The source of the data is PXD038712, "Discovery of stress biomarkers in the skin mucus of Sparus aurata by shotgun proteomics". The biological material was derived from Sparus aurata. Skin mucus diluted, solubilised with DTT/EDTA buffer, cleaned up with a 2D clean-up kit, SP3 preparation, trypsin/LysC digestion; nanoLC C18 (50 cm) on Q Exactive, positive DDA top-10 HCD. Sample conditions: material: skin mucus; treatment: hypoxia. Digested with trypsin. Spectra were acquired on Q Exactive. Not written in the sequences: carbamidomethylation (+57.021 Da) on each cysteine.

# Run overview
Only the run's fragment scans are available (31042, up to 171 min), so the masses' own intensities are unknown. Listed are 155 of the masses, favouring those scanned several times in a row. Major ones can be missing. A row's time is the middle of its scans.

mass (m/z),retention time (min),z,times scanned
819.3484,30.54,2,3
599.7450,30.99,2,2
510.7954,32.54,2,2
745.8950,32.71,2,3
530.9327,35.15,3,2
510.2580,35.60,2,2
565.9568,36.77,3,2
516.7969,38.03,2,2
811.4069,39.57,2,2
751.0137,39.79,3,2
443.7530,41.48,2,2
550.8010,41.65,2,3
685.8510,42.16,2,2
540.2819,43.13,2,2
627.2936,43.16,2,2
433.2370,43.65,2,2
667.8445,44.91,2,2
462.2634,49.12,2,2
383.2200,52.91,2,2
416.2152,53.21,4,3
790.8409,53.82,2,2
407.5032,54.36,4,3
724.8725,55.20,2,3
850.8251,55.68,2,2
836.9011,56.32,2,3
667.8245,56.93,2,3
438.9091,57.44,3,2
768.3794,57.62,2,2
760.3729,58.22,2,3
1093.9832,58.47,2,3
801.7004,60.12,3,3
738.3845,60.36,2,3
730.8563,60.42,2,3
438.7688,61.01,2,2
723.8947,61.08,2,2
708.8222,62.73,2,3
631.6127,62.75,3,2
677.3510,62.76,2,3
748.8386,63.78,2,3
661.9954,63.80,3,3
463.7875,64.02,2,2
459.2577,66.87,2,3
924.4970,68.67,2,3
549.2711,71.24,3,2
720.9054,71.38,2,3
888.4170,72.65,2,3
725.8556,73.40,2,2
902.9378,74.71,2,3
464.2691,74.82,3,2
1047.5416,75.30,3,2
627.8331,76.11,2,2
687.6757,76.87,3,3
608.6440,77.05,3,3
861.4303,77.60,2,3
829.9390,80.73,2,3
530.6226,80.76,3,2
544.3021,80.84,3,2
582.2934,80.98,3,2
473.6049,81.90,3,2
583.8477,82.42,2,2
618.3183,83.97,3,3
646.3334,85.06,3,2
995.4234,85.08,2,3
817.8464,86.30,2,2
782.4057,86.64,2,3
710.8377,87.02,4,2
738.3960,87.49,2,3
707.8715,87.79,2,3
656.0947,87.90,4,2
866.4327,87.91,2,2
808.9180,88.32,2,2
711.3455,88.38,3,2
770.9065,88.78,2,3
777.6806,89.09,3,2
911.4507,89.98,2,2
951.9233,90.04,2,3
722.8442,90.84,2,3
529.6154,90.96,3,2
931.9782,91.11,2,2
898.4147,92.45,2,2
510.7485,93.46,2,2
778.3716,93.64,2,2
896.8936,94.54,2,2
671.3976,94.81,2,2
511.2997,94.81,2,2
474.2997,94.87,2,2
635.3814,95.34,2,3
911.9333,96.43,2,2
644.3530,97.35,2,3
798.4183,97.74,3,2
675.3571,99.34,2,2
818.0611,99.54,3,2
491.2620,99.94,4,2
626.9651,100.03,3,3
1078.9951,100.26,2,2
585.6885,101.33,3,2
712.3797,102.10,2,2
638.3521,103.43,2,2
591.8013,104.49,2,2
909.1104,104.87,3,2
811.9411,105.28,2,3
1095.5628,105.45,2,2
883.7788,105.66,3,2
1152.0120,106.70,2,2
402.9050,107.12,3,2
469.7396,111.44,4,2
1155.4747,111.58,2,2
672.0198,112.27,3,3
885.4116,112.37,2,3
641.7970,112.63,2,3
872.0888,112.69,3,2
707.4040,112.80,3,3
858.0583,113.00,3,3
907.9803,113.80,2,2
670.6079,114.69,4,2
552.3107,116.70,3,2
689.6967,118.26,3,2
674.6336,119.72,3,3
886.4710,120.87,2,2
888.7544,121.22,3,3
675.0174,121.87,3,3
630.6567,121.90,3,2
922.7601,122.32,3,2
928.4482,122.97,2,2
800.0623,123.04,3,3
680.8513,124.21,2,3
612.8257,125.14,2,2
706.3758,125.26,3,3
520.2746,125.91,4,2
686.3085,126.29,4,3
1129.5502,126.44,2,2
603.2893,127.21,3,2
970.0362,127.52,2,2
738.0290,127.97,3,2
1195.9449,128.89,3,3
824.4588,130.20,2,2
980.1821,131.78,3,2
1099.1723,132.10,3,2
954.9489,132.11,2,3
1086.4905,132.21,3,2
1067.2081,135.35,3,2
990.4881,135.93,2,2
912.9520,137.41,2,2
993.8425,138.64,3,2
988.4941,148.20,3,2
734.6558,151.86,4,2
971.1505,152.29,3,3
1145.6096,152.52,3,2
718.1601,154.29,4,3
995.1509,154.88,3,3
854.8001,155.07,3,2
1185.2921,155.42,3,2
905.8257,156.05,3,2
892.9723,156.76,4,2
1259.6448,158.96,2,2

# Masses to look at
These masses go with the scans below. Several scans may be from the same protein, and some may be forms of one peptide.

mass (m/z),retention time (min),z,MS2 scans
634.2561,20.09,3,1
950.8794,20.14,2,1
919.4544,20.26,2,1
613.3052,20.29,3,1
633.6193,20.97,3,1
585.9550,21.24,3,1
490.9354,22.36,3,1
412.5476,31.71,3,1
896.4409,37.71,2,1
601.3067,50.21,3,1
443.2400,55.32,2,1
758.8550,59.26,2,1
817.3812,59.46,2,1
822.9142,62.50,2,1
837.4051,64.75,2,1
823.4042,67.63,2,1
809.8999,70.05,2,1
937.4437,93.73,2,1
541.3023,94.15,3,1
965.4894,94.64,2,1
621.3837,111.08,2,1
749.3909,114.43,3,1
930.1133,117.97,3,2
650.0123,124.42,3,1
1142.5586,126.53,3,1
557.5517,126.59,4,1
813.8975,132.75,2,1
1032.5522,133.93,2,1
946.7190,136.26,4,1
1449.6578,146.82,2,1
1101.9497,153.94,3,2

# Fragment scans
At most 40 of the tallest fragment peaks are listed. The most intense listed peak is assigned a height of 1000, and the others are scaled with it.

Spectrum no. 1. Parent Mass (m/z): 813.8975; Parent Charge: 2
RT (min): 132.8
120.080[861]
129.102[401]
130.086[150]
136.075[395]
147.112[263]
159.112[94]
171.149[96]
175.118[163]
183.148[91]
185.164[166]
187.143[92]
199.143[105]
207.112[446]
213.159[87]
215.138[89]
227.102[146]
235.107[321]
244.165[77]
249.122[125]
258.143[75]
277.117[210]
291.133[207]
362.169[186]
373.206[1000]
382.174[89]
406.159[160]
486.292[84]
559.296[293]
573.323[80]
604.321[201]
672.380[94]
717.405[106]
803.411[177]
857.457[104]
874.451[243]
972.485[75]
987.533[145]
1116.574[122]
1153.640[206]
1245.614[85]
Sequence: SFFEELATESIPEK, confident
Protein: ATP-binding cassette sub-family F member 1 (ABCF1, A0A671U290)
Fragment assignments: 147.11 = y1, 373.21 = y3, 486.29 = y4, 573.32 = y5, 803.41 = y7, 874.45 = y8, 987.53 = y9, 1116.57 = y10, 1245.61 = y11, 235.11 = b2, 382.17 = b3, 129.10 = y1-18, 130.09 = y1-17, 258.14 = y2-18, 207.11 = a2, 227.10 = int. PE, 249.12 = int. FE-28, 277.12 = int. FE, 406.16 = int. FEE, 120.08 = imm(F)

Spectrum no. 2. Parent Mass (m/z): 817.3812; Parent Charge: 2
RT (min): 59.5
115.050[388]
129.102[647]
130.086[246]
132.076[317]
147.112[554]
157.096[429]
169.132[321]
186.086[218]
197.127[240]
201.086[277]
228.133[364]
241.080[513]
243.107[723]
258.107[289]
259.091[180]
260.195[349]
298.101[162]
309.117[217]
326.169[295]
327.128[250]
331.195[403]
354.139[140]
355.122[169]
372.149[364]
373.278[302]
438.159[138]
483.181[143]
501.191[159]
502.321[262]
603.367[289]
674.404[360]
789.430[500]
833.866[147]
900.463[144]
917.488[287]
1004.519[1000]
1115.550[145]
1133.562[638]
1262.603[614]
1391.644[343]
Sequence: GGQEEESQDATELLK, confident
Protein: ATP-binding cassette sub-family F member 1 (ABCF1, A0A671U290)
Fragment assignments: 147.11 = y1, 260.20 = y2, 373.28 = y3, 502.32 = y4, 603.37 = y5, 674.40 = y6, 789.43 = y7, 917.49 = y8, 1004.52 = y9, 1133.56 = y10, 1262.60 = y11, 1391.64 = y12, 115.05 = b2, 243.11 = b3, 372.15 = b4, 501.19 = b5, 129.10 = y1-18, 130.09 = y1-17, 900.46 = y8-17, 1115.55 = y10-18, 354.14 = b4-18, 355.12 = b4-17, 483.18 = b5-18, 186.09 = int. GQ, 241.08 = int. EE-18, 258.11 = int. QE, 259.09 = int. EE

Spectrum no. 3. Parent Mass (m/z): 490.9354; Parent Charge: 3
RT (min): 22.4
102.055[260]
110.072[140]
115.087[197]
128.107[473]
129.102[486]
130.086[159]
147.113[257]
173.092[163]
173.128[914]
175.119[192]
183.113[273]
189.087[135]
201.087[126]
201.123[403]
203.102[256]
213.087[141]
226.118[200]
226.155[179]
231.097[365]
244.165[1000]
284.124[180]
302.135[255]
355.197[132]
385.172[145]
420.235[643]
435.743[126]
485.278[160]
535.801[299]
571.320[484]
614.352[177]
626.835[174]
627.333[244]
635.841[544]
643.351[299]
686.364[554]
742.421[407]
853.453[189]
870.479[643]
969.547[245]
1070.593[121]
Sequence: VTEATVQVNREPK, confident
Protein: Zinc finger CCCH domain-containing protein 14 (zc3h14, A0A671V9Q2)
Fragment assignments: 147.11 = y1, 244.17 = y2, 643.35 = y5, 742.42 = y6, 870.48 = y7, 435.74 = y7^2, 969.55 = y8, 485.28 = y8^2, 1070.59 = y9, 535.80 = y9^2, 571.32 = y10^2, 635.84 = y11^2, 686.36 = y12^2, 201.12 = b2, 129.10 = y1-18, 130.09 = y1-17, 226.16 = y2-18, 355.20 = y3-18, 853.45 = y7-17, 626.84 = y11-18^2, 627.33 = y11-17^2, 183.11 = b2-18, 173.13 = a2, 173.09 = int. AT, 201.09 = int. EA, 203.10 = int. TE-28, 213.09 = int. TE-18, 231.10 = int. TE, 284.12 = int. TEA-18, 302.14 = int. TEA, 102.06 = imm(E)

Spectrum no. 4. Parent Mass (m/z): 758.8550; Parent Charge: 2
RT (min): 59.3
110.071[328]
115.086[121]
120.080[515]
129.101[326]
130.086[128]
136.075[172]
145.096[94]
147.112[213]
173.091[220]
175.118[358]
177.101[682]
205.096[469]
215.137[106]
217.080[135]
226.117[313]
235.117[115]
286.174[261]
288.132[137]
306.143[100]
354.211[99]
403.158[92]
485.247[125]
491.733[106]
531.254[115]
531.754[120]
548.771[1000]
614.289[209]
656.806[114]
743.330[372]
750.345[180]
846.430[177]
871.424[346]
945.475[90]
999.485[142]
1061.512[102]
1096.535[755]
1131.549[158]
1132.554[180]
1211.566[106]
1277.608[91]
Sequence: GFTDPQKEEYFR, confident
Protein: a variant or close relative of B30.2/SPRY domain-containing protein (LOC115577963, A0A671WV91)
Fragment assignments: 175.12 = y1, 485.25 = y3, 614.29 = y4, 743.33 = y5, 871.42 = y6, 999.49 = y7, 1096.54 = y8, 548.77 = y8^2, 1211.57 = y9, 656.81 = y10^2, 205.10 = b2, 306.14 = b3, 491.73 = y7-17^2, 288.13 = b3-18, 403.16 = b4-18, 177.10 = a2, 750.35 = parent-17^2, 217.08 = int. TD, 226.12 = int. PQ, 354.21 = int. PQK, 120.08 = imm(F), 136.08 = imm(Y)

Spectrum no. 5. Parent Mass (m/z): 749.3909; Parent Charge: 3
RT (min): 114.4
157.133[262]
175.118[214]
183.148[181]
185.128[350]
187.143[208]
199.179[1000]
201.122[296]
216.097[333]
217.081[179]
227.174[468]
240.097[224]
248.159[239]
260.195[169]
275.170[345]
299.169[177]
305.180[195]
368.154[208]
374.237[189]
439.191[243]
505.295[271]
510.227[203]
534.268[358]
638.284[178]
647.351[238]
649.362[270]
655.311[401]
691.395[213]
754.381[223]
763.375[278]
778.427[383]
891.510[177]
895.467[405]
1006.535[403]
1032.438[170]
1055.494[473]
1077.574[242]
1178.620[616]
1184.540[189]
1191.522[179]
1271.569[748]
Sequence: QQQAAAGVSQVTADLSSVSLGTK, confident
Protein: Si:ch211-244b2.4 (si:ch211-244b2.4, A0A671VPP2)
Fragment assignments: 248.16 = y2, 305.18 = y3, 505.30 = y5, 691.40 = y7, 778.43 = y8, 891.51 = y9, 1006.54 = y10, 1077.57 = y11, 1178.62 = y12, 655.31 = b7, 754.38 = b8, 201.12 = y4-17^2, 240.10 = b2-17, 368.15 = b3-17, 439.19 = b4-17, 510.23 = b5-17, 638.28 = b7-17, 299.17 = int. AAGV

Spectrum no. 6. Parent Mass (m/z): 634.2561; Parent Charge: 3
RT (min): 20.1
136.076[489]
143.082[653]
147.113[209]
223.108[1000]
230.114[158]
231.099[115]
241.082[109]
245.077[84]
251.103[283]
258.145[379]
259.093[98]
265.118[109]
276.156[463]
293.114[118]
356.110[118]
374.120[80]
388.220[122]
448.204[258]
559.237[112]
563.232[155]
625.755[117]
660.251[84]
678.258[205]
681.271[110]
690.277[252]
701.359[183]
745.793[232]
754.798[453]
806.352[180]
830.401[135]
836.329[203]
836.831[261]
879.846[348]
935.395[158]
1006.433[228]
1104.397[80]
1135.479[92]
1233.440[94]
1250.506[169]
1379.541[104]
Sequence: AASYEEDEAEKDDGDEK, confident
Protein: ATP-binding cassette sub-family F member 1 (ABCF1, A0A671U290)
Fragment assignments: 147.11 = y1, 276.16 = y2, 448.20 = y4, 563.23 = y5, 678.26 = y6, 806.35 = y7, 935.40 = y8, 1006.43 = y9, 1135.48 = y10, 1250.51 = y11, 625.76 = y11^2, 1379.54 = y12, 690.28 = y12^2, 754.80 = y13^2, 836.33 = y14^2, 879.85 = y15^2, 143.08 = b2, 230.11 = b3, 258.15 = y2-18, 660.25 = y6-18, 559.24 = y10-18^2, 681.27 = y12-18^2, 745.79 = y13-18^2, 223.11 = int. SY-28, 231.10 = int. EE-28, 241.08 = int. EE-18, 245.08 = int. ED, 251.10 = int. SY, 259.09 = int. EE, 265.12 = int. YE-28, 293.11 = int. YE, 356.11 = int. EED-18, 374.12 = int. EED, 136.08 = imm(Y), 836.83 = y14^2 13C

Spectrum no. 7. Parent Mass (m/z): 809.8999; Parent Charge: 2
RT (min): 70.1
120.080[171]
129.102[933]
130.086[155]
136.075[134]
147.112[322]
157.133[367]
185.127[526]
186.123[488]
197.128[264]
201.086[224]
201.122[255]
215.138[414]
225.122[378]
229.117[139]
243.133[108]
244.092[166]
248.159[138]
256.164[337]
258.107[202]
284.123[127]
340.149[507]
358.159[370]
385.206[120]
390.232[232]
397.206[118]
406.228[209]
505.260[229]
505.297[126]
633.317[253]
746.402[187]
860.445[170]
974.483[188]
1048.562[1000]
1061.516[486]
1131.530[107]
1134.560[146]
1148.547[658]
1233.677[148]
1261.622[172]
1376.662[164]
Sequence: ELDLSSNNLQDSGVK, confident
Protein: a variant or close relative of B30.2/SPRY domain-containing protein (LOC115577963, A0A671WV91)
Fragment assignments: 147.11 = y1, 390.23 = y4, 505.26 = y5, 633.32 = y6, 746.40 = y7, 860.45 = y8, 974.48 = y9, 1061.52 = y10, 1148.55 = y11, 1261.62 = y12, 1376.66 = y13, 243.13 = b2, 358.16 = b3, 129.10 = y1-18, 130.09 = y1-17, 1131.53 = y11-17, 225.12 = b2-18, 340.15 = b3-18, 215.14 = a2, 201.12 = int. LS, 229.12 = int. LD, 244.09 = int. QD
Probably co-isolated: ALAEGKPGELFVGTTK [z=2] - 185.13 = b2, 248.16 = y2, 256.16 = b3, 385.21 = b4, 406.23 = y4, 505.30 = y5, 1048.56 = y10, 1233.68 = y12

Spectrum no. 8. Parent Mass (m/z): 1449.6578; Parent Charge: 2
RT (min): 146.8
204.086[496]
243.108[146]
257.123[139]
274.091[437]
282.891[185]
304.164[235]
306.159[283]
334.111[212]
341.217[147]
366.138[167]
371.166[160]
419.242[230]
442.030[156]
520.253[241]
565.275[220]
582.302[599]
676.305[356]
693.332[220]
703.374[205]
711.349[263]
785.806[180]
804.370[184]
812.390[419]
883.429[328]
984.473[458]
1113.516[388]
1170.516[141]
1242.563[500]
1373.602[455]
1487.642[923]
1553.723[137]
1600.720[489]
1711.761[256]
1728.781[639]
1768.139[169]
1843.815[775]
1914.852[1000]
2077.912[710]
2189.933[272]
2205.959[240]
Sequence: VGFFNQQYADQLNMEETATEYLMR, confident
Protein: ATP-binding cassette sub-family F member 1 (ABCF1, A0A671U290)
Fragment assignments: 306.16 = y2, 419.24 = y3, 582.30 = y4, 711.35 = y5, 812.39 = y6, 883.43 = y7, 1113.52 = y9, 1242.56 = y10, 1373.60 = y11, 1487.64 = y12, 1600.72 = y13, 1728.78 = y14, 1843.82 = y15, 2077.91 = y17, 2205.96 = y18, 304.16 = b3, 565.28 = b5, 693.33 = b6, 1170.52 = b10, 1711.76 = y14-17, 676.31 = b6-17, 804.37 = b7-17, 243.11 = int. NQ, 257.12 = int. QQ, 371.17 = int. NQQ

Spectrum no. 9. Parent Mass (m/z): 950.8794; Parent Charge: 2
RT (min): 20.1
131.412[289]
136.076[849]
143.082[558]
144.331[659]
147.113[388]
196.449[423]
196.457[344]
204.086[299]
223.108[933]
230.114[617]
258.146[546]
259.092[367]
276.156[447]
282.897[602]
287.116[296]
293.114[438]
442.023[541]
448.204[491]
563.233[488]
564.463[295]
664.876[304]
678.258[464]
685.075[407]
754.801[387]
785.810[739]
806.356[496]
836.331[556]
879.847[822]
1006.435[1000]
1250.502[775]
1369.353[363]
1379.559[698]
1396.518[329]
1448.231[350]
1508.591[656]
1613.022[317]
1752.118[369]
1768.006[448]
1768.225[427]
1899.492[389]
The same neutral mass as scan 6, at another charge and at about the same time. Recurring here: scan 6's y6, y7, y9, y11, y12, y13^2, y14^2 and y15^2.
Sequence: AASYEEDEAEKDDGDEK, confident
Protein: ATP-binding cassette sub-family F member 1 (ABCF1, A0A671U290)
Fragment assignments: 147.11 = y1, 276.16 = y2, 448.20 = y4, 563.23 = y5, 678.26 = y6, 806.36 = y7, 1006.44 = y9, 1250.50 = y11, 1379.56 = y12, 1508.59 = y13, 754.80 = y13^2, 836.33 = y14^2, 879.85 = y15^2, 143.08 = b2, 230.11 = b3, 258.15 = y2-18, 259.09 = int. EE, 293.11 = int. YE, 136.08 = imm(Y)

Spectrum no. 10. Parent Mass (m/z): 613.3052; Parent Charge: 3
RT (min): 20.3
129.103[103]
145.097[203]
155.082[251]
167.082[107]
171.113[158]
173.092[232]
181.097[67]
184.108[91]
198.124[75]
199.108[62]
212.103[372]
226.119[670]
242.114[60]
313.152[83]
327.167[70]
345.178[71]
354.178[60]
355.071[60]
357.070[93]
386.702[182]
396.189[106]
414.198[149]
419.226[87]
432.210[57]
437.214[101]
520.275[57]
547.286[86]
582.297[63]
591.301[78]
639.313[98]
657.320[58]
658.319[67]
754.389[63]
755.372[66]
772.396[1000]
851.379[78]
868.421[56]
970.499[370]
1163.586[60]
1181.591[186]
Sequence: ATATSPQPNPTPQQNGTK, confident
Protein: Translocase of outer mitochondrial membrane 34 (tomm34, A0A671URR4)
Fragment assignments: 419.23 = y4, 547.29 = y5, 772.40 = y7, 386.70 = y7^2, 970.50 = y9, 1181.59 = y11, 591.30 = y11^2, 173.09 = b2, 345.18 = b4, 432.21 = b5, 657.32 = b7, 868.42 = b9, 129.10 = y1-18, 658.32 = y6-17, 754.39 = y7-18, 755.37 = y7-17, 582.30 = y11-18^2, 155.08 = b2-18, 226.12 = b3-18, 327.17 = b4-18, 414.20 = b5-18, 639.31 = b7-18, 145.10 = a2, 171.11 = int. PT-28, 181.10 = int. PT-18, 184.11 = int. PN-28, 199.11 = int. PT, 212.10 = int. PN, 313.15 = int. SPQ, 354.18 = int. PQQ, 437.21 = int. PQPN

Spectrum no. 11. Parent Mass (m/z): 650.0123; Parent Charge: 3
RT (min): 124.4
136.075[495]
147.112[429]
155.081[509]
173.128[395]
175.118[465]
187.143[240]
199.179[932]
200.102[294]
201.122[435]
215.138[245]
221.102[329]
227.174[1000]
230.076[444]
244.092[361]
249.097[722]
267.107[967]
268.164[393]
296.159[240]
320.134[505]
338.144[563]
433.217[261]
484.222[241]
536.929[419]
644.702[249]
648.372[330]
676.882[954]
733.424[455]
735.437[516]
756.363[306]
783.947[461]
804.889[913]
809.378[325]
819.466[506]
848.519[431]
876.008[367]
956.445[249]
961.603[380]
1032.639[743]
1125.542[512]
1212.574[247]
Sequence: LLLPGLESPHCNLESLR, probable
Protein: B30.2/SPRY domain-containing protein (LOC115577963, A0A671WV91)
Fragment assignments: 175.12 = y1, 1125.54 = y9, 1212.57 = y10, 756.36 = y13^2, 804.89 = y14^2, 536.93 = y14^3, 227.17 = b2, 199.18 = a2, 268.16 = int. LPG

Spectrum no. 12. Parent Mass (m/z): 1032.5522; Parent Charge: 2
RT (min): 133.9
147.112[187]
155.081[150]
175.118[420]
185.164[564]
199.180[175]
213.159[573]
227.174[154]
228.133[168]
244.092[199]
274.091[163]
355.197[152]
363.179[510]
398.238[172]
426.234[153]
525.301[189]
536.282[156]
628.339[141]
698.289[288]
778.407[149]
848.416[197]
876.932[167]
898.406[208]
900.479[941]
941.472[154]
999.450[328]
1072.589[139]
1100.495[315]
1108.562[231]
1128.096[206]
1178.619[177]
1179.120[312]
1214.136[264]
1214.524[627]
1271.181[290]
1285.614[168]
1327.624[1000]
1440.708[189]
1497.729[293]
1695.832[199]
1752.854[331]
Sequence: VIVGPTGILNTTSLGYDGMR, probable
Protein: Uncharacterized protein (LOC115573999, A0A671WVG5)
Fragment assignments: 175.12 = y1, 363.18 = y3, 698.29 = y6, 898.41 = y8, 999.45 = y9, 1100.50 = y10, 1327.62 = y12, 1440.71 = y13, 1497.73 = y14, 1695.83 = y16, 848.42 = y16^2, 1752.85 = y17, 876.93 = y17^2, 213.16 = b2, 185.16 = a2, 155.08 = int. GP, 199.18 = int. IL-28, 227.17 = int. IL, 228.13 = int. LN, 355.20 = int. VGPT, 398.24 = int. GILN
Probably co-isolated: VLNESYAACLYLENQFK [z=2] - 147.11 = y1, 536.28 = y4, 778.41 = y6, 941.47 = y7, 1285.61 = y10

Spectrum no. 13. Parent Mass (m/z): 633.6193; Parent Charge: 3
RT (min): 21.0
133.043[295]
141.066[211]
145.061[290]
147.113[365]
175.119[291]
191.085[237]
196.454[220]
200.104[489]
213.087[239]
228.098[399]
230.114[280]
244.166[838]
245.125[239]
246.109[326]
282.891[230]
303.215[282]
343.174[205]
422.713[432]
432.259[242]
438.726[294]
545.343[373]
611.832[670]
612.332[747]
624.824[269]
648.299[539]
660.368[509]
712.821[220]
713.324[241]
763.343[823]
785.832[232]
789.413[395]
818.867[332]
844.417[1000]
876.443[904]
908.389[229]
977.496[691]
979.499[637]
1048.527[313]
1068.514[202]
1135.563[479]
Sequence: SGTQTECSATSEDIERK, confident
Protein: Si:ch211-244b2.4 (si:ch211-244b2.4, A0A671VPP2)
Fragment assignments: 147.11 = y1, 303.22 = y2, 432.26 = y3, 545.34 = y4, 660.37 = y5, 789.41 = y6, 876.44 = y7, 438.73 = y7^2, 977.50 = y8, 1048.53 = y9, 1135.56 = y10, 648.30 = y11^2, 712.82 = y12^2, 763.34 = y13^2, 145.06 = b2, 246.11 = b3, 818.87 = y14-17^2, 228.10 = b3-18, 230.11 = int. TQ, 133.04 = imm(C(cam)), 713.32 = y12^2 13C

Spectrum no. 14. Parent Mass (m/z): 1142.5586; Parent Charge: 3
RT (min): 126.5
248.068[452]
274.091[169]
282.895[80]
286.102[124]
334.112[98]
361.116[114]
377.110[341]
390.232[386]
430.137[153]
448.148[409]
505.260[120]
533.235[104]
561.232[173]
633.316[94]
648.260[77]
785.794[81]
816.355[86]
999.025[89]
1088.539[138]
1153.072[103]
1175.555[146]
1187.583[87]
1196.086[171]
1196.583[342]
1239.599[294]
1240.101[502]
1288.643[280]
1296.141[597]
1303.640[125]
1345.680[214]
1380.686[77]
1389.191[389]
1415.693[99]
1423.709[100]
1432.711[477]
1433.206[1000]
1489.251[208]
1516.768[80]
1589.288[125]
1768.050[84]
Sequence: SCEALSSVLSSQSSSLRELDLSNNNLQDSGVK as its M+1 isotope, probable
Protein: B30.2/SPRY domain-containing protein (LOC115577963, A0A671WV91)
Fragment assignments: 390.23 = y4, 505.26 = y5, 633.32 = y6, 1175.56 = y11, 1288.64 = y12, 1196.09 = y22^2, 1239.60 = y23^2, 1296.14 = y24^2, 1345.68 = y25^2, 1389.19 = y26^2, 1432.71 = y27^2, 1489.25 = y28^2, 1589.29 = y30^2, 248.07 = b2, 377.11 = b3, 448.15 = b4, 561.23 = b5, 648.26 = b6, 1380.69 = y26-17^2, 1423.71 = y27-18^2, 430.14 = b4-18, 816.36 = b8-18, 533.24 = a5, 361.12 = int. CEA, 1196.58 = y22^2 13C, 1240.10 = y23^2 13C, 1433.21 = y27^2 13C

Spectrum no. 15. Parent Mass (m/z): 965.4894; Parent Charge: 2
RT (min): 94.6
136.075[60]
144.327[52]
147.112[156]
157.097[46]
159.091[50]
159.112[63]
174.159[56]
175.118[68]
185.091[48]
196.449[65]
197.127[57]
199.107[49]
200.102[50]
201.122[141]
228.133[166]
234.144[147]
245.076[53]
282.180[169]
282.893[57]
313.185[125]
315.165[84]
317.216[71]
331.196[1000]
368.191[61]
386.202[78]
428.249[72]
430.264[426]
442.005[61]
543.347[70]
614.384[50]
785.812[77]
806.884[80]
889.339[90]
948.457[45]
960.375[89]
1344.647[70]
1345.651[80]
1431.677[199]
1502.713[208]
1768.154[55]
Sequence: LSVQASDEEDELAIVPSK, confident
Protein: ATP-binding cassette sub-family F member 1 (ABCF1, A0A671U290)
Fragment assignments: 147.11 = y1, 234.14 = y2, 331.20 = y3, 430.26 = y4, 543.35 = y5, 614.38 = y6, 1344.65 = y12, 1431.68 = y13, 1502.71 = y14, 201.12 = b2, 428.25 = b4, 313.19 = y3-18, 806.88 = y15-18^2, 282.18 = b3-18, 157.10 = int. PS-28, 185.09 = int. PS, 197.13 = int. VP, 200.10 = int. QA, 228.13 = int. VQ, 245.08 = int. DE, 315.17 = int. SVQ, 386.20 = int. SVQA, 1345.65 = y12 13C

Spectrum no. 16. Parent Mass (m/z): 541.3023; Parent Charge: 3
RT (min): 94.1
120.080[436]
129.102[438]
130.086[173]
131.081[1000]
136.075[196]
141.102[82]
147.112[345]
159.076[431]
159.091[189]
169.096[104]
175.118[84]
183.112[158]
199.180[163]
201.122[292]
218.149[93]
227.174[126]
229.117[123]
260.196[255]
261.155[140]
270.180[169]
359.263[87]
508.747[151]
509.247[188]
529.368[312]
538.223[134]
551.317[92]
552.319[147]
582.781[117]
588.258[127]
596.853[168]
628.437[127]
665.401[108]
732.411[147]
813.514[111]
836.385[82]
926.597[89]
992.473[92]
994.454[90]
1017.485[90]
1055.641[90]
Sequence: SADGVHEINAVGLVLK, confident
Protein: a variant or close relative of Septin-type G domain-containing protein (A0A671WIY5)
Fragment assignments: 147.11 = y1, 260.20 = y2, 359.26 = y3, 529.37 = y5, 628.44 = y6, 813.51 = y8, 926.60 = y9, 1055.64 = y10, 596.85 = y11^2, 732.41 = y14^2, 159.08 = b2, 994.45 = b10, 129.10 = y1-18, 130.09 = y1-17, 131.08 = a2, 270.18 = int. VGL

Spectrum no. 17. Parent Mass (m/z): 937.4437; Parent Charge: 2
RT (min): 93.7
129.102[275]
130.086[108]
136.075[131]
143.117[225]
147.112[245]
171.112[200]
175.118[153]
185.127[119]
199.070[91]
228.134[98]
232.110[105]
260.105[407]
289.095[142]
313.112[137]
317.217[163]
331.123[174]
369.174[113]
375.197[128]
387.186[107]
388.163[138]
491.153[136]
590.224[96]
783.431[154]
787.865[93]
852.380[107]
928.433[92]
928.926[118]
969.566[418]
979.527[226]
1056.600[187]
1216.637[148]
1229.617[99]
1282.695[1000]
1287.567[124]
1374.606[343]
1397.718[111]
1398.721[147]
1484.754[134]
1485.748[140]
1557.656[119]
Sequence: GLESISNFYCRDDGLK, probable
Protein: Uncharacterized protein (LOC115573999, A0A671WVG5)
Fragment assignments: 147.11 = y1, 317.22 = y3, 1287.57 = y10, 1374.61 = y11, 787.87 = y13^2, 852.38 = y14^2, 171.11 = b2, 387.19 = b4, 1557.66 = b13, 129.10 = y1-18, 130.09 = y1-17, 369.17 = b4-18, 143.12 = a2, 928.43 = parent-18^2, 928.93 = parent-17^2, 136.08 = imm(Y)

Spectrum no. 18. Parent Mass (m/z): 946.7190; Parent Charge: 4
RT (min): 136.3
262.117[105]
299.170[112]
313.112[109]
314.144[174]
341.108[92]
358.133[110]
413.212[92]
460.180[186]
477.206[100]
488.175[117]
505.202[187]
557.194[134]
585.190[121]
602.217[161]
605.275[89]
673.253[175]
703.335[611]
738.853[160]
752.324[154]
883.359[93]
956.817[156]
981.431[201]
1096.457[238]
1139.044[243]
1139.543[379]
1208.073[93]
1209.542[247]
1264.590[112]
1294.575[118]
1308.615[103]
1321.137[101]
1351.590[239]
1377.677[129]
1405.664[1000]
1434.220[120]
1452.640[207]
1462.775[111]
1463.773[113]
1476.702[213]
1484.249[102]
Sequence: none found

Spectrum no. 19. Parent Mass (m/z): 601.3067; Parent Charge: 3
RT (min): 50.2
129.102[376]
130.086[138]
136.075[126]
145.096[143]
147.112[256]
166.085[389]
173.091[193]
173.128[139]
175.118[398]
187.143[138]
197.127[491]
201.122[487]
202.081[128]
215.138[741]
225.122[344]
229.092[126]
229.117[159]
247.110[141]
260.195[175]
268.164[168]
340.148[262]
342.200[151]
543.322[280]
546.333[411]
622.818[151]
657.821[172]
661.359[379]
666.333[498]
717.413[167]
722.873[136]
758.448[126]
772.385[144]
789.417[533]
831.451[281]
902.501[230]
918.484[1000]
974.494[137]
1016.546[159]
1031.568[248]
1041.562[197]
Sequence: ELDLSNNNLQDSGVKR, confident
Protein: B30.2/SPRY domain-containing protein (LOC115577963, A0A671WV91)
Fragment assignments: 175.12 = y1, 546.33 = y5, 661.36 = y6, 789.42 = y7, 902.50 = y8, 1016.55 = y9, 622.82 = y11^2, 666.33 = y12^2, 722.87 = y13^2, 772.39 = y7-17, 657.82 = y12-17^2, 225.12 = b2-18, 340.15 = b3-18, 215.14 = a2, 173.13 = int. LS-28, 201.12 = int. LS, 202.08 = int. SN, 229.09 = int. NN, 229.12 = int. LD, 342.20 = int. LDL

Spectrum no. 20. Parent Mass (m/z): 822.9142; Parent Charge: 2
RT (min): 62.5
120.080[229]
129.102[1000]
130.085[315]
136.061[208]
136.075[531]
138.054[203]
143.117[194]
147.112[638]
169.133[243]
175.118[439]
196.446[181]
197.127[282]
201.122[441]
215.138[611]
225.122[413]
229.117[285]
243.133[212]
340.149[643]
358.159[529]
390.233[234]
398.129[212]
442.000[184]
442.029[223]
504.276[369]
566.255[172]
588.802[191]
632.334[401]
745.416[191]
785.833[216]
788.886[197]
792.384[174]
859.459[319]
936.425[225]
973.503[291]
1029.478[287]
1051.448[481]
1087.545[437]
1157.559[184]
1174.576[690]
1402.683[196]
Sequence: ELDLSNNNLQNSGVK, confident
Protein: a variant or close relative of B30.2/SPRY domain-containing protein (LOC115577963, A0A671WV91)
Fragment assignments: 147.11 = y1, 390.23 = y4, 504.28 = y5, 632.33 = y6, 745.42 = y7, 859.46 = y8, 973.50 = y9, 1087.55 = y10, 1174.58 = y11, 1402.68 = y13, 243.13 = b2, 358.16 = b3, 129.10 = y1-18, 130.09 = y1-17, 1157.56 = y11-17, 225.12 = b2-18, 340.15 = b3-18, 215.14 = a2, 201.12 = int. LS, 229.12 = int. LD

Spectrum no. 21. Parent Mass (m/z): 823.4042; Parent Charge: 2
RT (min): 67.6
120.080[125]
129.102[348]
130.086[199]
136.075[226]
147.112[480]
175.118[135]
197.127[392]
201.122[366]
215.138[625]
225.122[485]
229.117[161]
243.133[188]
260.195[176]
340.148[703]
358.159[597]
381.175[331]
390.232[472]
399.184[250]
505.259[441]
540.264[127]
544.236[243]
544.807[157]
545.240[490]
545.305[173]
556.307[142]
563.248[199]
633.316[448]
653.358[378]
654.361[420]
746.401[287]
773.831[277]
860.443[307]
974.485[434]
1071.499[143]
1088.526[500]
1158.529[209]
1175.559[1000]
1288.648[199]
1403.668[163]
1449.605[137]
Sequence: ELDLSNNNLQDSGVK, possible; or EIDLSNNNLQDSGVK, possible
Protein: B30.2/SPRY domain-containing protein (LOC115577963, A0A671WV91)
Fragment assignments for the leading candidate: 147.11 = y1, 390.23 = y4, 505.26 = y5, 633.32 = y6, 746.40 = y7, 860.44 = y8, 974.49 = y9, 1088.53 = y10, 1175.56 = y11, 1288.65 = y12, 1403.67 = y13, 243.13 = b2, 358.16 = b3, 129.10 = y1-18, 130.09 = y1-17, 1071.50 = y10-17, 1158.53 = y11-17, 225.12 = b2-18, 340.15 = b3-18, 540.26 = b5-18, 215.14 = a2, 201.12 = int. LS, 229.12 = int. LD

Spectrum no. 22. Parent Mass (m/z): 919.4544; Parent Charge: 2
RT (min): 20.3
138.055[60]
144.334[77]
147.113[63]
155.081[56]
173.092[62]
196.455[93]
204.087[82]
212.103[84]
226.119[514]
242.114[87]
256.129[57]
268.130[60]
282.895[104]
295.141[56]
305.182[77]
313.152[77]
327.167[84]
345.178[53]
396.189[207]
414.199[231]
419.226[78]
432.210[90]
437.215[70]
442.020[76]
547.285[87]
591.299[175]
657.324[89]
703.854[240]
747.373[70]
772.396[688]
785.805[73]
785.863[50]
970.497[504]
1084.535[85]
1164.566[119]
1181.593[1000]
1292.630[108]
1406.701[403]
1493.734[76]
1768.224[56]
Same neutral mass as scan 10, in a different charge state and at about the same time. Shared peaks include scan 10's b5, b7, y4, y5, y7, y9, y11 and y11^2.
Sequence: ATATSPQPNPTPQQNGTK, confident
Protein: Translocase of outer mitochondrial membrane 34 (tomm34, A0A671URR4)
Fragment assignments: 147.11 = y1, 305.18 = y3, 419.23 = y4, 547.29 = y5, 772.40 = y7, 970.50 = y9, 1084.54 = y10, 1181.59 = y11, 591.30 = y11^2, 1406.70 = y13, 703.85 = y13^2, 1493.73 = y14, 747.37 = y14^2, 173.09 = b2, 345.18 = b4, 432.21 = b5, 657.32 = b7, 1164.57 = y11-17, 1292.63 = y12-17, 155.08 = b2-18, 226.12 = b3-18, 327.17 = b4-18, 414.20 = b5-18, 212.10 = int. PN, 295.14 = int. SPQ-18, 313.15 = int. SPQ, 437.22 = int. PQPN

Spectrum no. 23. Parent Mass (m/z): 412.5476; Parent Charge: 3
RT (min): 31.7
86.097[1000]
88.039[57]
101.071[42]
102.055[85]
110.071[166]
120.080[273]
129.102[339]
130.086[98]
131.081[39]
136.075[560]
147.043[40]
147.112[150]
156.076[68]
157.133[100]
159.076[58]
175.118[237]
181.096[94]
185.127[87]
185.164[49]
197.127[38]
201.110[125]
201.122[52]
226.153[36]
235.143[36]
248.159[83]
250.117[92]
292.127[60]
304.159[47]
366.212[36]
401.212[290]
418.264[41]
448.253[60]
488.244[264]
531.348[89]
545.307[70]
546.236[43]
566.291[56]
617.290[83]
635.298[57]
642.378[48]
Sequence: KFEETLSPER, confident
Protein: a variant or close relative of B30.2/SPRY domain-containing protein (LOC115577963, A0A671WV91)
Fragment assignments: 175.12 = y1, 304.16 = y2, 401.21 = y3, 201.11 = y3^2, 488.24 = y4, 635.30 = b5, 617.29 = b5-18, 201.12 = int. LS, 86.10 = imm(L/I), 102.06 = imm(E), 120.08 = imm(F)

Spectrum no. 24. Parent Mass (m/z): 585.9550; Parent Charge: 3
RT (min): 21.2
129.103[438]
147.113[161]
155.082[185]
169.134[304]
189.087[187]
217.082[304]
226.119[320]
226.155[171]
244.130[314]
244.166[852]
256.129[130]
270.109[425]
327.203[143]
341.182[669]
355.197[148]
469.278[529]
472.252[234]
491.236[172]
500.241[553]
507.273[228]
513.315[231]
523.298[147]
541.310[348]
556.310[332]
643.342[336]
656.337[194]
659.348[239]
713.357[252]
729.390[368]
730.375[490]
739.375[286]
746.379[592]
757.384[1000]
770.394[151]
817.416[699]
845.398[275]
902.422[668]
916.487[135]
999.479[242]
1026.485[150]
Sequence: TDVRPSTPGDSSSPQPK, confident
Protein: MAP7 domain containing 1b (MAP7D1, A0A671U588)
Fragment assignments: 147.11 = y1, 244.17 = y2, 469.28 = y4, 556.31 = y5, 643.34 = y6, 730.38 = y7, 845.40 = y8, 902.42 = y9, 999.48 = y10, 500.24 = y10^2, 770.39 = y15^2, 217.08 = b2, 472.25 = b4, 656.34 = b6, 757.38 = b7, 1026.49 = b10, 129.10 = y1-18, 226.16 = y2-18, 355.20 = y3-17, 491.24 = y10-18^2, 739.38 = b7-18, 189.09 = a2, 729.39 = a7, 155.08 = int. PG, 226.12 = int. PQ, 270.11 = int. PGD
Probably co-isolated: TGPVASGSAAPTR [z=2] - 256.13 = b3, 659.35 = y7, 746.38 = y8, 817.42 = y9, 916.49 = y10

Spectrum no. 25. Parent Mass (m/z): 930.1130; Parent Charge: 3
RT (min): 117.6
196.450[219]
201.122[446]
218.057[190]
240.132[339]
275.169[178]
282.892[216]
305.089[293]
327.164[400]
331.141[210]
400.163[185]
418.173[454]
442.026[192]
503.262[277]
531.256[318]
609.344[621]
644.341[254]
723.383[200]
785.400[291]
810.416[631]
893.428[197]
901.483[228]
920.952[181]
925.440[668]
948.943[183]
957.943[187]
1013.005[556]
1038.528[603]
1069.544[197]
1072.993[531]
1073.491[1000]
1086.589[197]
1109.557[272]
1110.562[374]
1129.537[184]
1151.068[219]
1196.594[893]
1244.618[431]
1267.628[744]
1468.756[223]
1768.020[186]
Sequence: LSGCLITEEGCTSLASALDSNPSHLR, confident
Protein: B30.2/SPRY domain-containing protein (LOC115577963, A0A671WV91)
Fragment assignments: 609.34 = y5, 723.38 = y6, 810.42 = y7, 925.44 = y8, 1038.53 = y9, 1109.56 = y10, 1196.59 = y11, 1267.63 = y12, 893.43 = y17^2, 957.94 = y18^2, 1072.99 = y20^2, 1129.54 = y21^2, 201.12 = b2, 418.17 = b4, 531.26 = b5, 644.34 = b6, 948.94 = y18-18^2, 240.13 = b3-18, 400.16 = b4-18, 503.26 = a5, 218.06 = int. GC, 305.09 = int. SGC, 331.14 = int. GCL, 1073.49 = y20^2 13C, 1110.56 = y10 13C

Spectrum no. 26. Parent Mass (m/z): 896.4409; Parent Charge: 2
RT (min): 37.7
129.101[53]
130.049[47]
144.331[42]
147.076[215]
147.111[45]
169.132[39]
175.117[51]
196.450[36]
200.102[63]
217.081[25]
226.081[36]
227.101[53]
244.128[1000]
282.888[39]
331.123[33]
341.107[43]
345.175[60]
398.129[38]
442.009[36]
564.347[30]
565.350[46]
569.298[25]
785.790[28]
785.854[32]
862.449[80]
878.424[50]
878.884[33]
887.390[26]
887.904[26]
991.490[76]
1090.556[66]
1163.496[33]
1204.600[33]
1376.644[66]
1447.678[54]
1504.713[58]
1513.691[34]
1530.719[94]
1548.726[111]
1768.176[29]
Sequence: AQLQQHGVEVNGDATPQ, probable
Protein: Upstream transcription factor 2, c-fos interacting (USF2, A0A671Z014)
Fragment assignments: 147.08 = y1, 244.13 = y2, 345.18 = y3, 200.10 = b2, 569.30 = b5, 862.45 = b8, 991.49 = b9, 1090.56 = b10, 1204.60 = b11, 1376.64 = b13, 1447.68 = b14, 1548.73 = b15, 130.05 = y1-17, 227.10 = y2-17, 1530.72 = b15-18

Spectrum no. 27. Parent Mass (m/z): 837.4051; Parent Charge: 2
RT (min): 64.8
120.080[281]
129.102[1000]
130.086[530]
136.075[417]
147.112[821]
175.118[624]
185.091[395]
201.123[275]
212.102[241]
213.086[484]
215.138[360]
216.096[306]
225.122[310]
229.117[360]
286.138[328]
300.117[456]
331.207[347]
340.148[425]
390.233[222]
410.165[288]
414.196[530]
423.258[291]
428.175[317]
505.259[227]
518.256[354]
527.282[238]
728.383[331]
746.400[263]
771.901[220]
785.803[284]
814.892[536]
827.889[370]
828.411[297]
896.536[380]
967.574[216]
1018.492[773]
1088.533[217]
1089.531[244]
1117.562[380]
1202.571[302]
Sequence: ELDLNNNDLQDSGVK, possible; or ELDLNNNNLQDSGVK as its M+1 isotope, unlikely
Protein: B30.2/SPRY domain-containing protein (LOC115577963, A0A671WV91) (or a close relative), if the peptide is right
Fragment assignments for the leading candidate: 147.11 = y1, 390.23 = y4, 505.26 = y5, 746.40 = y7, 129.10 = y1-18, 130.09 = y1-17, 728.38 = y7-18, 225.12 = b2-18, 340.15 = b3-18, 215.14 = a2
Probably co-isolated: DPNTQVGACIVNQEK [z=2] - 213.09 = b2, 428.18 = b4, 518.26 = y4, 1018.49 = y9, 1117.56 = y10

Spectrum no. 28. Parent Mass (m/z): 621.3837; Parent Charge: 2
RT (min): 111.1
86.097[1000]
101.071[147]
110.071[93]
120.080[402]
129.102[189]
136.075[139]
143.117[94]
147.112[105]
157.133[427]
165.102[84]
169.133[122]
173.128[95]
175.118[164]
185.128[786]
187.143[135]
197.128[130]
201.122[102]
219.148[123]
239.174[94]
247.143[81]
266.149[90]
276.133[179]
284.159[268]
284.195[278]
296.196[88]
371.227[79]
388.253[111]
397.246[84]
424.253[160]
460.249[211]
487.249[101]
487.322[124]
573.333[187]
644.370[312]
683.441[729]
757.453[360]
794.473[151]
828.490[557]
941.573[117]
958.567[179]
Sequence: ALVFQPVVQLK, confident
Protein: ATP-dependent 6-phosphofructokinase (PFKP, A0A671Z0U7)
Fragment assignments: 147.11 = y1, 388.25 = y3, 487.32 = y4, 683.44 = y6, 958.57 = y8, 185.13 = b2, 284.20 = b3, 129.10 = y1-18, 371.23 = y3-17, 794.47 = y7-17, 157.13 = a2, 169.13 = int. PV-28, 197.13 = int. PV, 219.15 = int. VF-28, 247.14 = int. VF, 276.13 = int. FQ, 296.20 = int. PVV, 424.25 = int. QPVV, 86.10 = imm(L/I), 101.07 = imm(Q), 120.08 = imm(F)
Probably co-isolated: LSTIALALGVER [z=2] - 175.12 = y1, 201.12 = b2, 460.25 = y4, 573.33 = y5, 644.37 = y6, 757.45 = y7, 828.49 = y8, 941.57 = y9

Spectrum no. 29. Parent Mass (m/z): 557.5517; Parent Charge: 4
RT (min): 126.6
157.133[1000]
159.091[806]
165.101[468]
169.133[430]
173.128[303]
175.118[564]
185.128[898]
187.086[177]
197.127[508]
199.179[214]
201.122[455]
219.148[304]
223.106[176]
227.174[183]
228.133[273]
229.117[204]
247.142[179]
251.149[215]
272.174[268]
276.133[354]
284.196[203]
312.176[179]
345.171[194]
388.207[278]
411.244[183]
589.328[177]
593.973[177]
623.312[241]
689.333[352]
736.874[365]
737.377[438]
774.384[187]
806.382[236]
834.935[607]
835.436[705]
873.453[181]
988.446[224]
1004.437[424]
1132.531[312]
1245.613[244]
Against scan 28, this peptide measures about 985.42 Da heavier. The peaks in common include that scan's b2 and b3. Shifted by that mass: that scan's y1 to 1132.53 (y9 here).
Sequence: ALVFQPVVQLKDDTDFVHR, confident
Protein: ATP-dependent 6-phosphofructokinase (PFKP, A0A671Z0U7)
Fragment assignments: 175.12 = y1, 312.18 = y2, 411.24 = y3, 774.38 = y6, 1004.44 = y8, 1132.53 = y9, 1245.61 = y10, 623.31 = y10^2, 736.87 = y12^2, 834.94 = y14^2, 185.13 = b2, 284.20 = b3, 835.44 = b15^2, 157.13 = a2, 169.13 = int. PV-28, 197.13 = int. PV, 219.15 = int. VF-28, 228.13 = int. VQ, 247.14 = int. VF, 276.13 = int. FQ, 737.38 = y12^2 13C

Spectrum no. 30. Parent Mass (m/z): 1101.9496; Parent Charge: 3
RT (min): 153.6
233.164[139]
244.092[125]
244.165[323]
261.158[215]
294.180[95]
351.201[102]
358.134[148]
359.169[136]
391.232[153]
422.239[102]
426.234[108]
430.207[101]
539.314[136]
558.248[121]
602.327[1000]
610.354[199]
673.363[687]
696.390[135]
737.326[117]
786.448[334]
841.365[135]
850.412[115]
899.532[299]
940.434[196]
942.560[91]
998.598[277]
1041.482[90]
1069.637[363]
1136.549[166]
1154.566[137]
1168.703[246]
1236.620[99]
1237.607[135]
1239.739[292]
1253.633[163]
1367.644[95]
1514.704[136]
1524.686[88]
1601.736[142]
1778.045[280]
Sequence: TVNENPGEVTLVTTAPLTNLAVAVLLAPNFPK, confident
Protein: Inosine-uridine preferring nucleoside hydrolase-like (LOC115576895, A0A671UFI0)
Fragment assignments: 244.17 = y2, 391.23 = y3, 602.33 = y5, 673.36 = y6, 786.45 = y7, 899.53 = y8, 998.60 = y9, 1069.64 = y10, 1168.70 = y11, 1239.74 = y12, 1778.05 = y17, 558.25 = b5, 841.37 = b8, 940.43 = b9, 1041.48 = b10, 1154.57 = b11, 1253.63 = b12, 1136.55 = b11-18, 244.09 = int. NE, 358.13 = int. NEN, 359.17 = int. PNF, 426.23 = int. PLTN, 430.21 = int. APNF, 539.31 = int. PLTNL, 610.35 = int. PLTNLA

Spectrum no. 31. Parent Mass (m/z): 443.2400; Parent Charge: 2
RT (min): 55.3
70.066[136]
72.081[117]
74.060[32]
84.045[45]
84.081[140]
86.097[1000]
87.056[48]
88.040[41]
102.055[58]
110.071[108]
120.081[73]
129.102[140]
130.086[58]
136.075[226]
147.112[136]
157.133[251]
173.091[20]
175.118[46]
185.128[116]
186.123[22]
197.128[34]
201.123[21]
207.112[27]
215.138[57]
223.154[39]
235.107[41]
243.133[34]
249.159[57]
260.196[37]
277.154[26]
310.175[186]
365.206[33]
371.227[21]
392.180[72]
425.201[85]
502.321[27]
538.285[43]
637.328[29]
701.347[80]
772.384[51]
Sequence: LAYIDYK, confident
Protein: Translocase of outer mitochondrial membrane 34 (tomm34, A0A671URR4)
Fragment assignments: 147.11 = y1, 310.18 = y2, 425.20 = y3, 538.29 = y4, 701.35 = y5, 772.38 = y6, 185.13 = b2, 129.10 = y1-18, 130.09 = y1-17, 157.13 = a2, 207.11 = int. AY-28, 235.11 = int. AY, 249.16 = int. YI-28, 277.15 = int. YI, 392.18 = int. YID, 84.08 = imm(K-17), 86.10 = imm(L/I), 88.04 = imm(D), 136.08 = imm(Y)

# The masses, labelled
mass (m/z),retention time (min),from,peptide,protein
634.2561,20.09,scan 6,AASYEEDEAEKDDGDEK,ABCF1
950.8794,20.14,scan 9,AASYEEDEAEKDDGDEK,ABCF1
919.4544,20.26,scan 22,ATATSPQPNPTPQQNGTK,tomm34
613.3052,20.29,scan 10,ATATSPQPNPTPQQNGTK,tomm34
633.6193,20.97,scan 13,SGTQTECSATSEDIERK,si:ch211-244b2.4
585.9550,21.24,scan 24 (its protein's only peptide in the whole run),TDVRPSTPGDSSSPQPK,MAP7D1 (rests on one peptide)
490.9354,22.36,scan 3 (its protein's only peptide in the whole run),VTEATVQVNREPK,zc3h14 (rests on one peptide)
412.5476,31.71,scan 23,KFEETLSPER,a variant or close relative of B30.2/SPRY domain-containing protein (A0A671WV91)
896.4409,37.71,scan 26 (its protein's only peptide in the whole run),AQLQQHGVEVNGDATPQ,USF2 (rests on one peptide)
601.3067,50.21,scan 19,ELDLSNNNLQDSGVKR,B30.2/SPRY domain-containing protein (A0A671WV91)
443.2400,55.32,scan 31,LAYIDYK,tomm34
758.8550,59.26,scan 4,GFTDPQKEEYFR,a variant or close relative of B30.2/SPRY domain-containing protein (A0A671WV91)
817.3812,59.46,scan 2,GGQEEESQDATELLK,ABCF1
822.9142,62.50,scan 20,ELDLSNNNLQNSGVK,a variant or close relative of B30.2/SPRY domain-containing protein (A0A671WV91)
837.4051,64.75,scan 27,ELDLNNNDLQDSGVK (uncertain),"B30.2/SPRY domain-containing protein (A0A671WV91) (or a close relative), if the peptide is right"
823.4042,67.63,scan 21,ELDLSNNNLQDSGVK (I or L uncertain),B30.2/SPRY domain-containing protein (A0A671WV91)
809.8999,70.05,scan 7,ELDLSSNNLQDSGVK,a variant or close relative of B30.2/SPRY domain-containing protein (A0A671WV91)
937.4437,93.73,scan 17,GLESISNFYCRDDGLK,Uncharacterized protein (A0A671WVG5)
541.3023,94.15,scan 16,SADGVHEINAVGLVLK,a variant or close relative of Septin-type G domain-containing protein (A0A671WIY5)
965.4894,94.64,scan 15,LSVQASDEEDELAIVPSK,ABCF1
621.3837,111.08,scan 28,ALVFQPVVQLK,PFKP
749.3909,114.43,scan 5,QQQAAAGVSQVTADLSSVSLGTK,si:ch211-244b2.4
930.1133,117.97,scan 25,LSGCLITEEGCTSLASALDSNPSHLR,B30.2/SPRY domain-containing protein (A0A671WV91)
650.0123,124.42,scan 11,LLLPGLESPHCNLESLR,B30.2/SPRY domain-containing protein (A0A671WV91)
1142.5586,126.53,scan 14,SCEALSSVLSSQSSSLRELDLSNNNLQDSGVK as its M+1 isotope,B30.2/SPRY domain-containing protein (A0A671WV91)
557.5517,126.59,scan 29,ALVFQPVVQLKDDTDFVHR,PFKP
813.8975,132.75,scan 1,SFFEELATESIPEK,ABCF1
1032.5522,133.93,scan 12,VIVGPTGILNTTSLGYDGMR,Uncharacterized protein (A0A671WVG5)
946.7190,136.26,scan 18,not assigned,-
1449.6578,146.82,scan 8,VGFFNQQYADQLNMEETATEYLMR,ABCF1
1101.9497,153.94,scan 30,TVNENPGEVTLVTTAPLTNLAVAVLLAPNFPK,Inosine-uridine preferring nucleoside hydrolase-like (A0A671UFI0)

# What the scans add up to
- Scans 1, 2, 6, 8, 9 and 15: 5 peptides of ATP-binding cassette sub-family F member 1 (ABCF1, A0A671U290). These scans cover residues 37-50, 92-109, 163-179, 595-609 and 696-719 of its 851 residues.
- Scans 4, 7, 11, 14, 19, 20, 21, 23 and 25: 9 peptides of B30.2/SPRY domain-containing protein (LOC115577963, A0A671WV91) or of its close relatives. Scan 27 may belong here too.
- Scans 5 and 13: 2 peptides of Si:ch211-244b2.4 (si:ch211-244b2.4, A0A671VPP2). These scans cover residues 259-281 and 300-316 of its 359 residues.
- Scans 10, 22 and 31: 2 peptides of Translocase of outer mitochondrial membrane 34 (tomm34, A0A671URR4). These scans cover residues 110-116 and 169-186 of its 316 residues.
- Scans 12 and 17: 2 peptides of Uncharacterized protein (LOC115573999, A0A671WVG5). These scans cover residues 440-459 and 484-499 of its 695 residues.
- Scans 28 and 29: 2 peptides of ATP-dependent 6-phosphofructokinase (PFKP, A0A671Z0U7). These scans cover residues 806-824 of its 873 residues.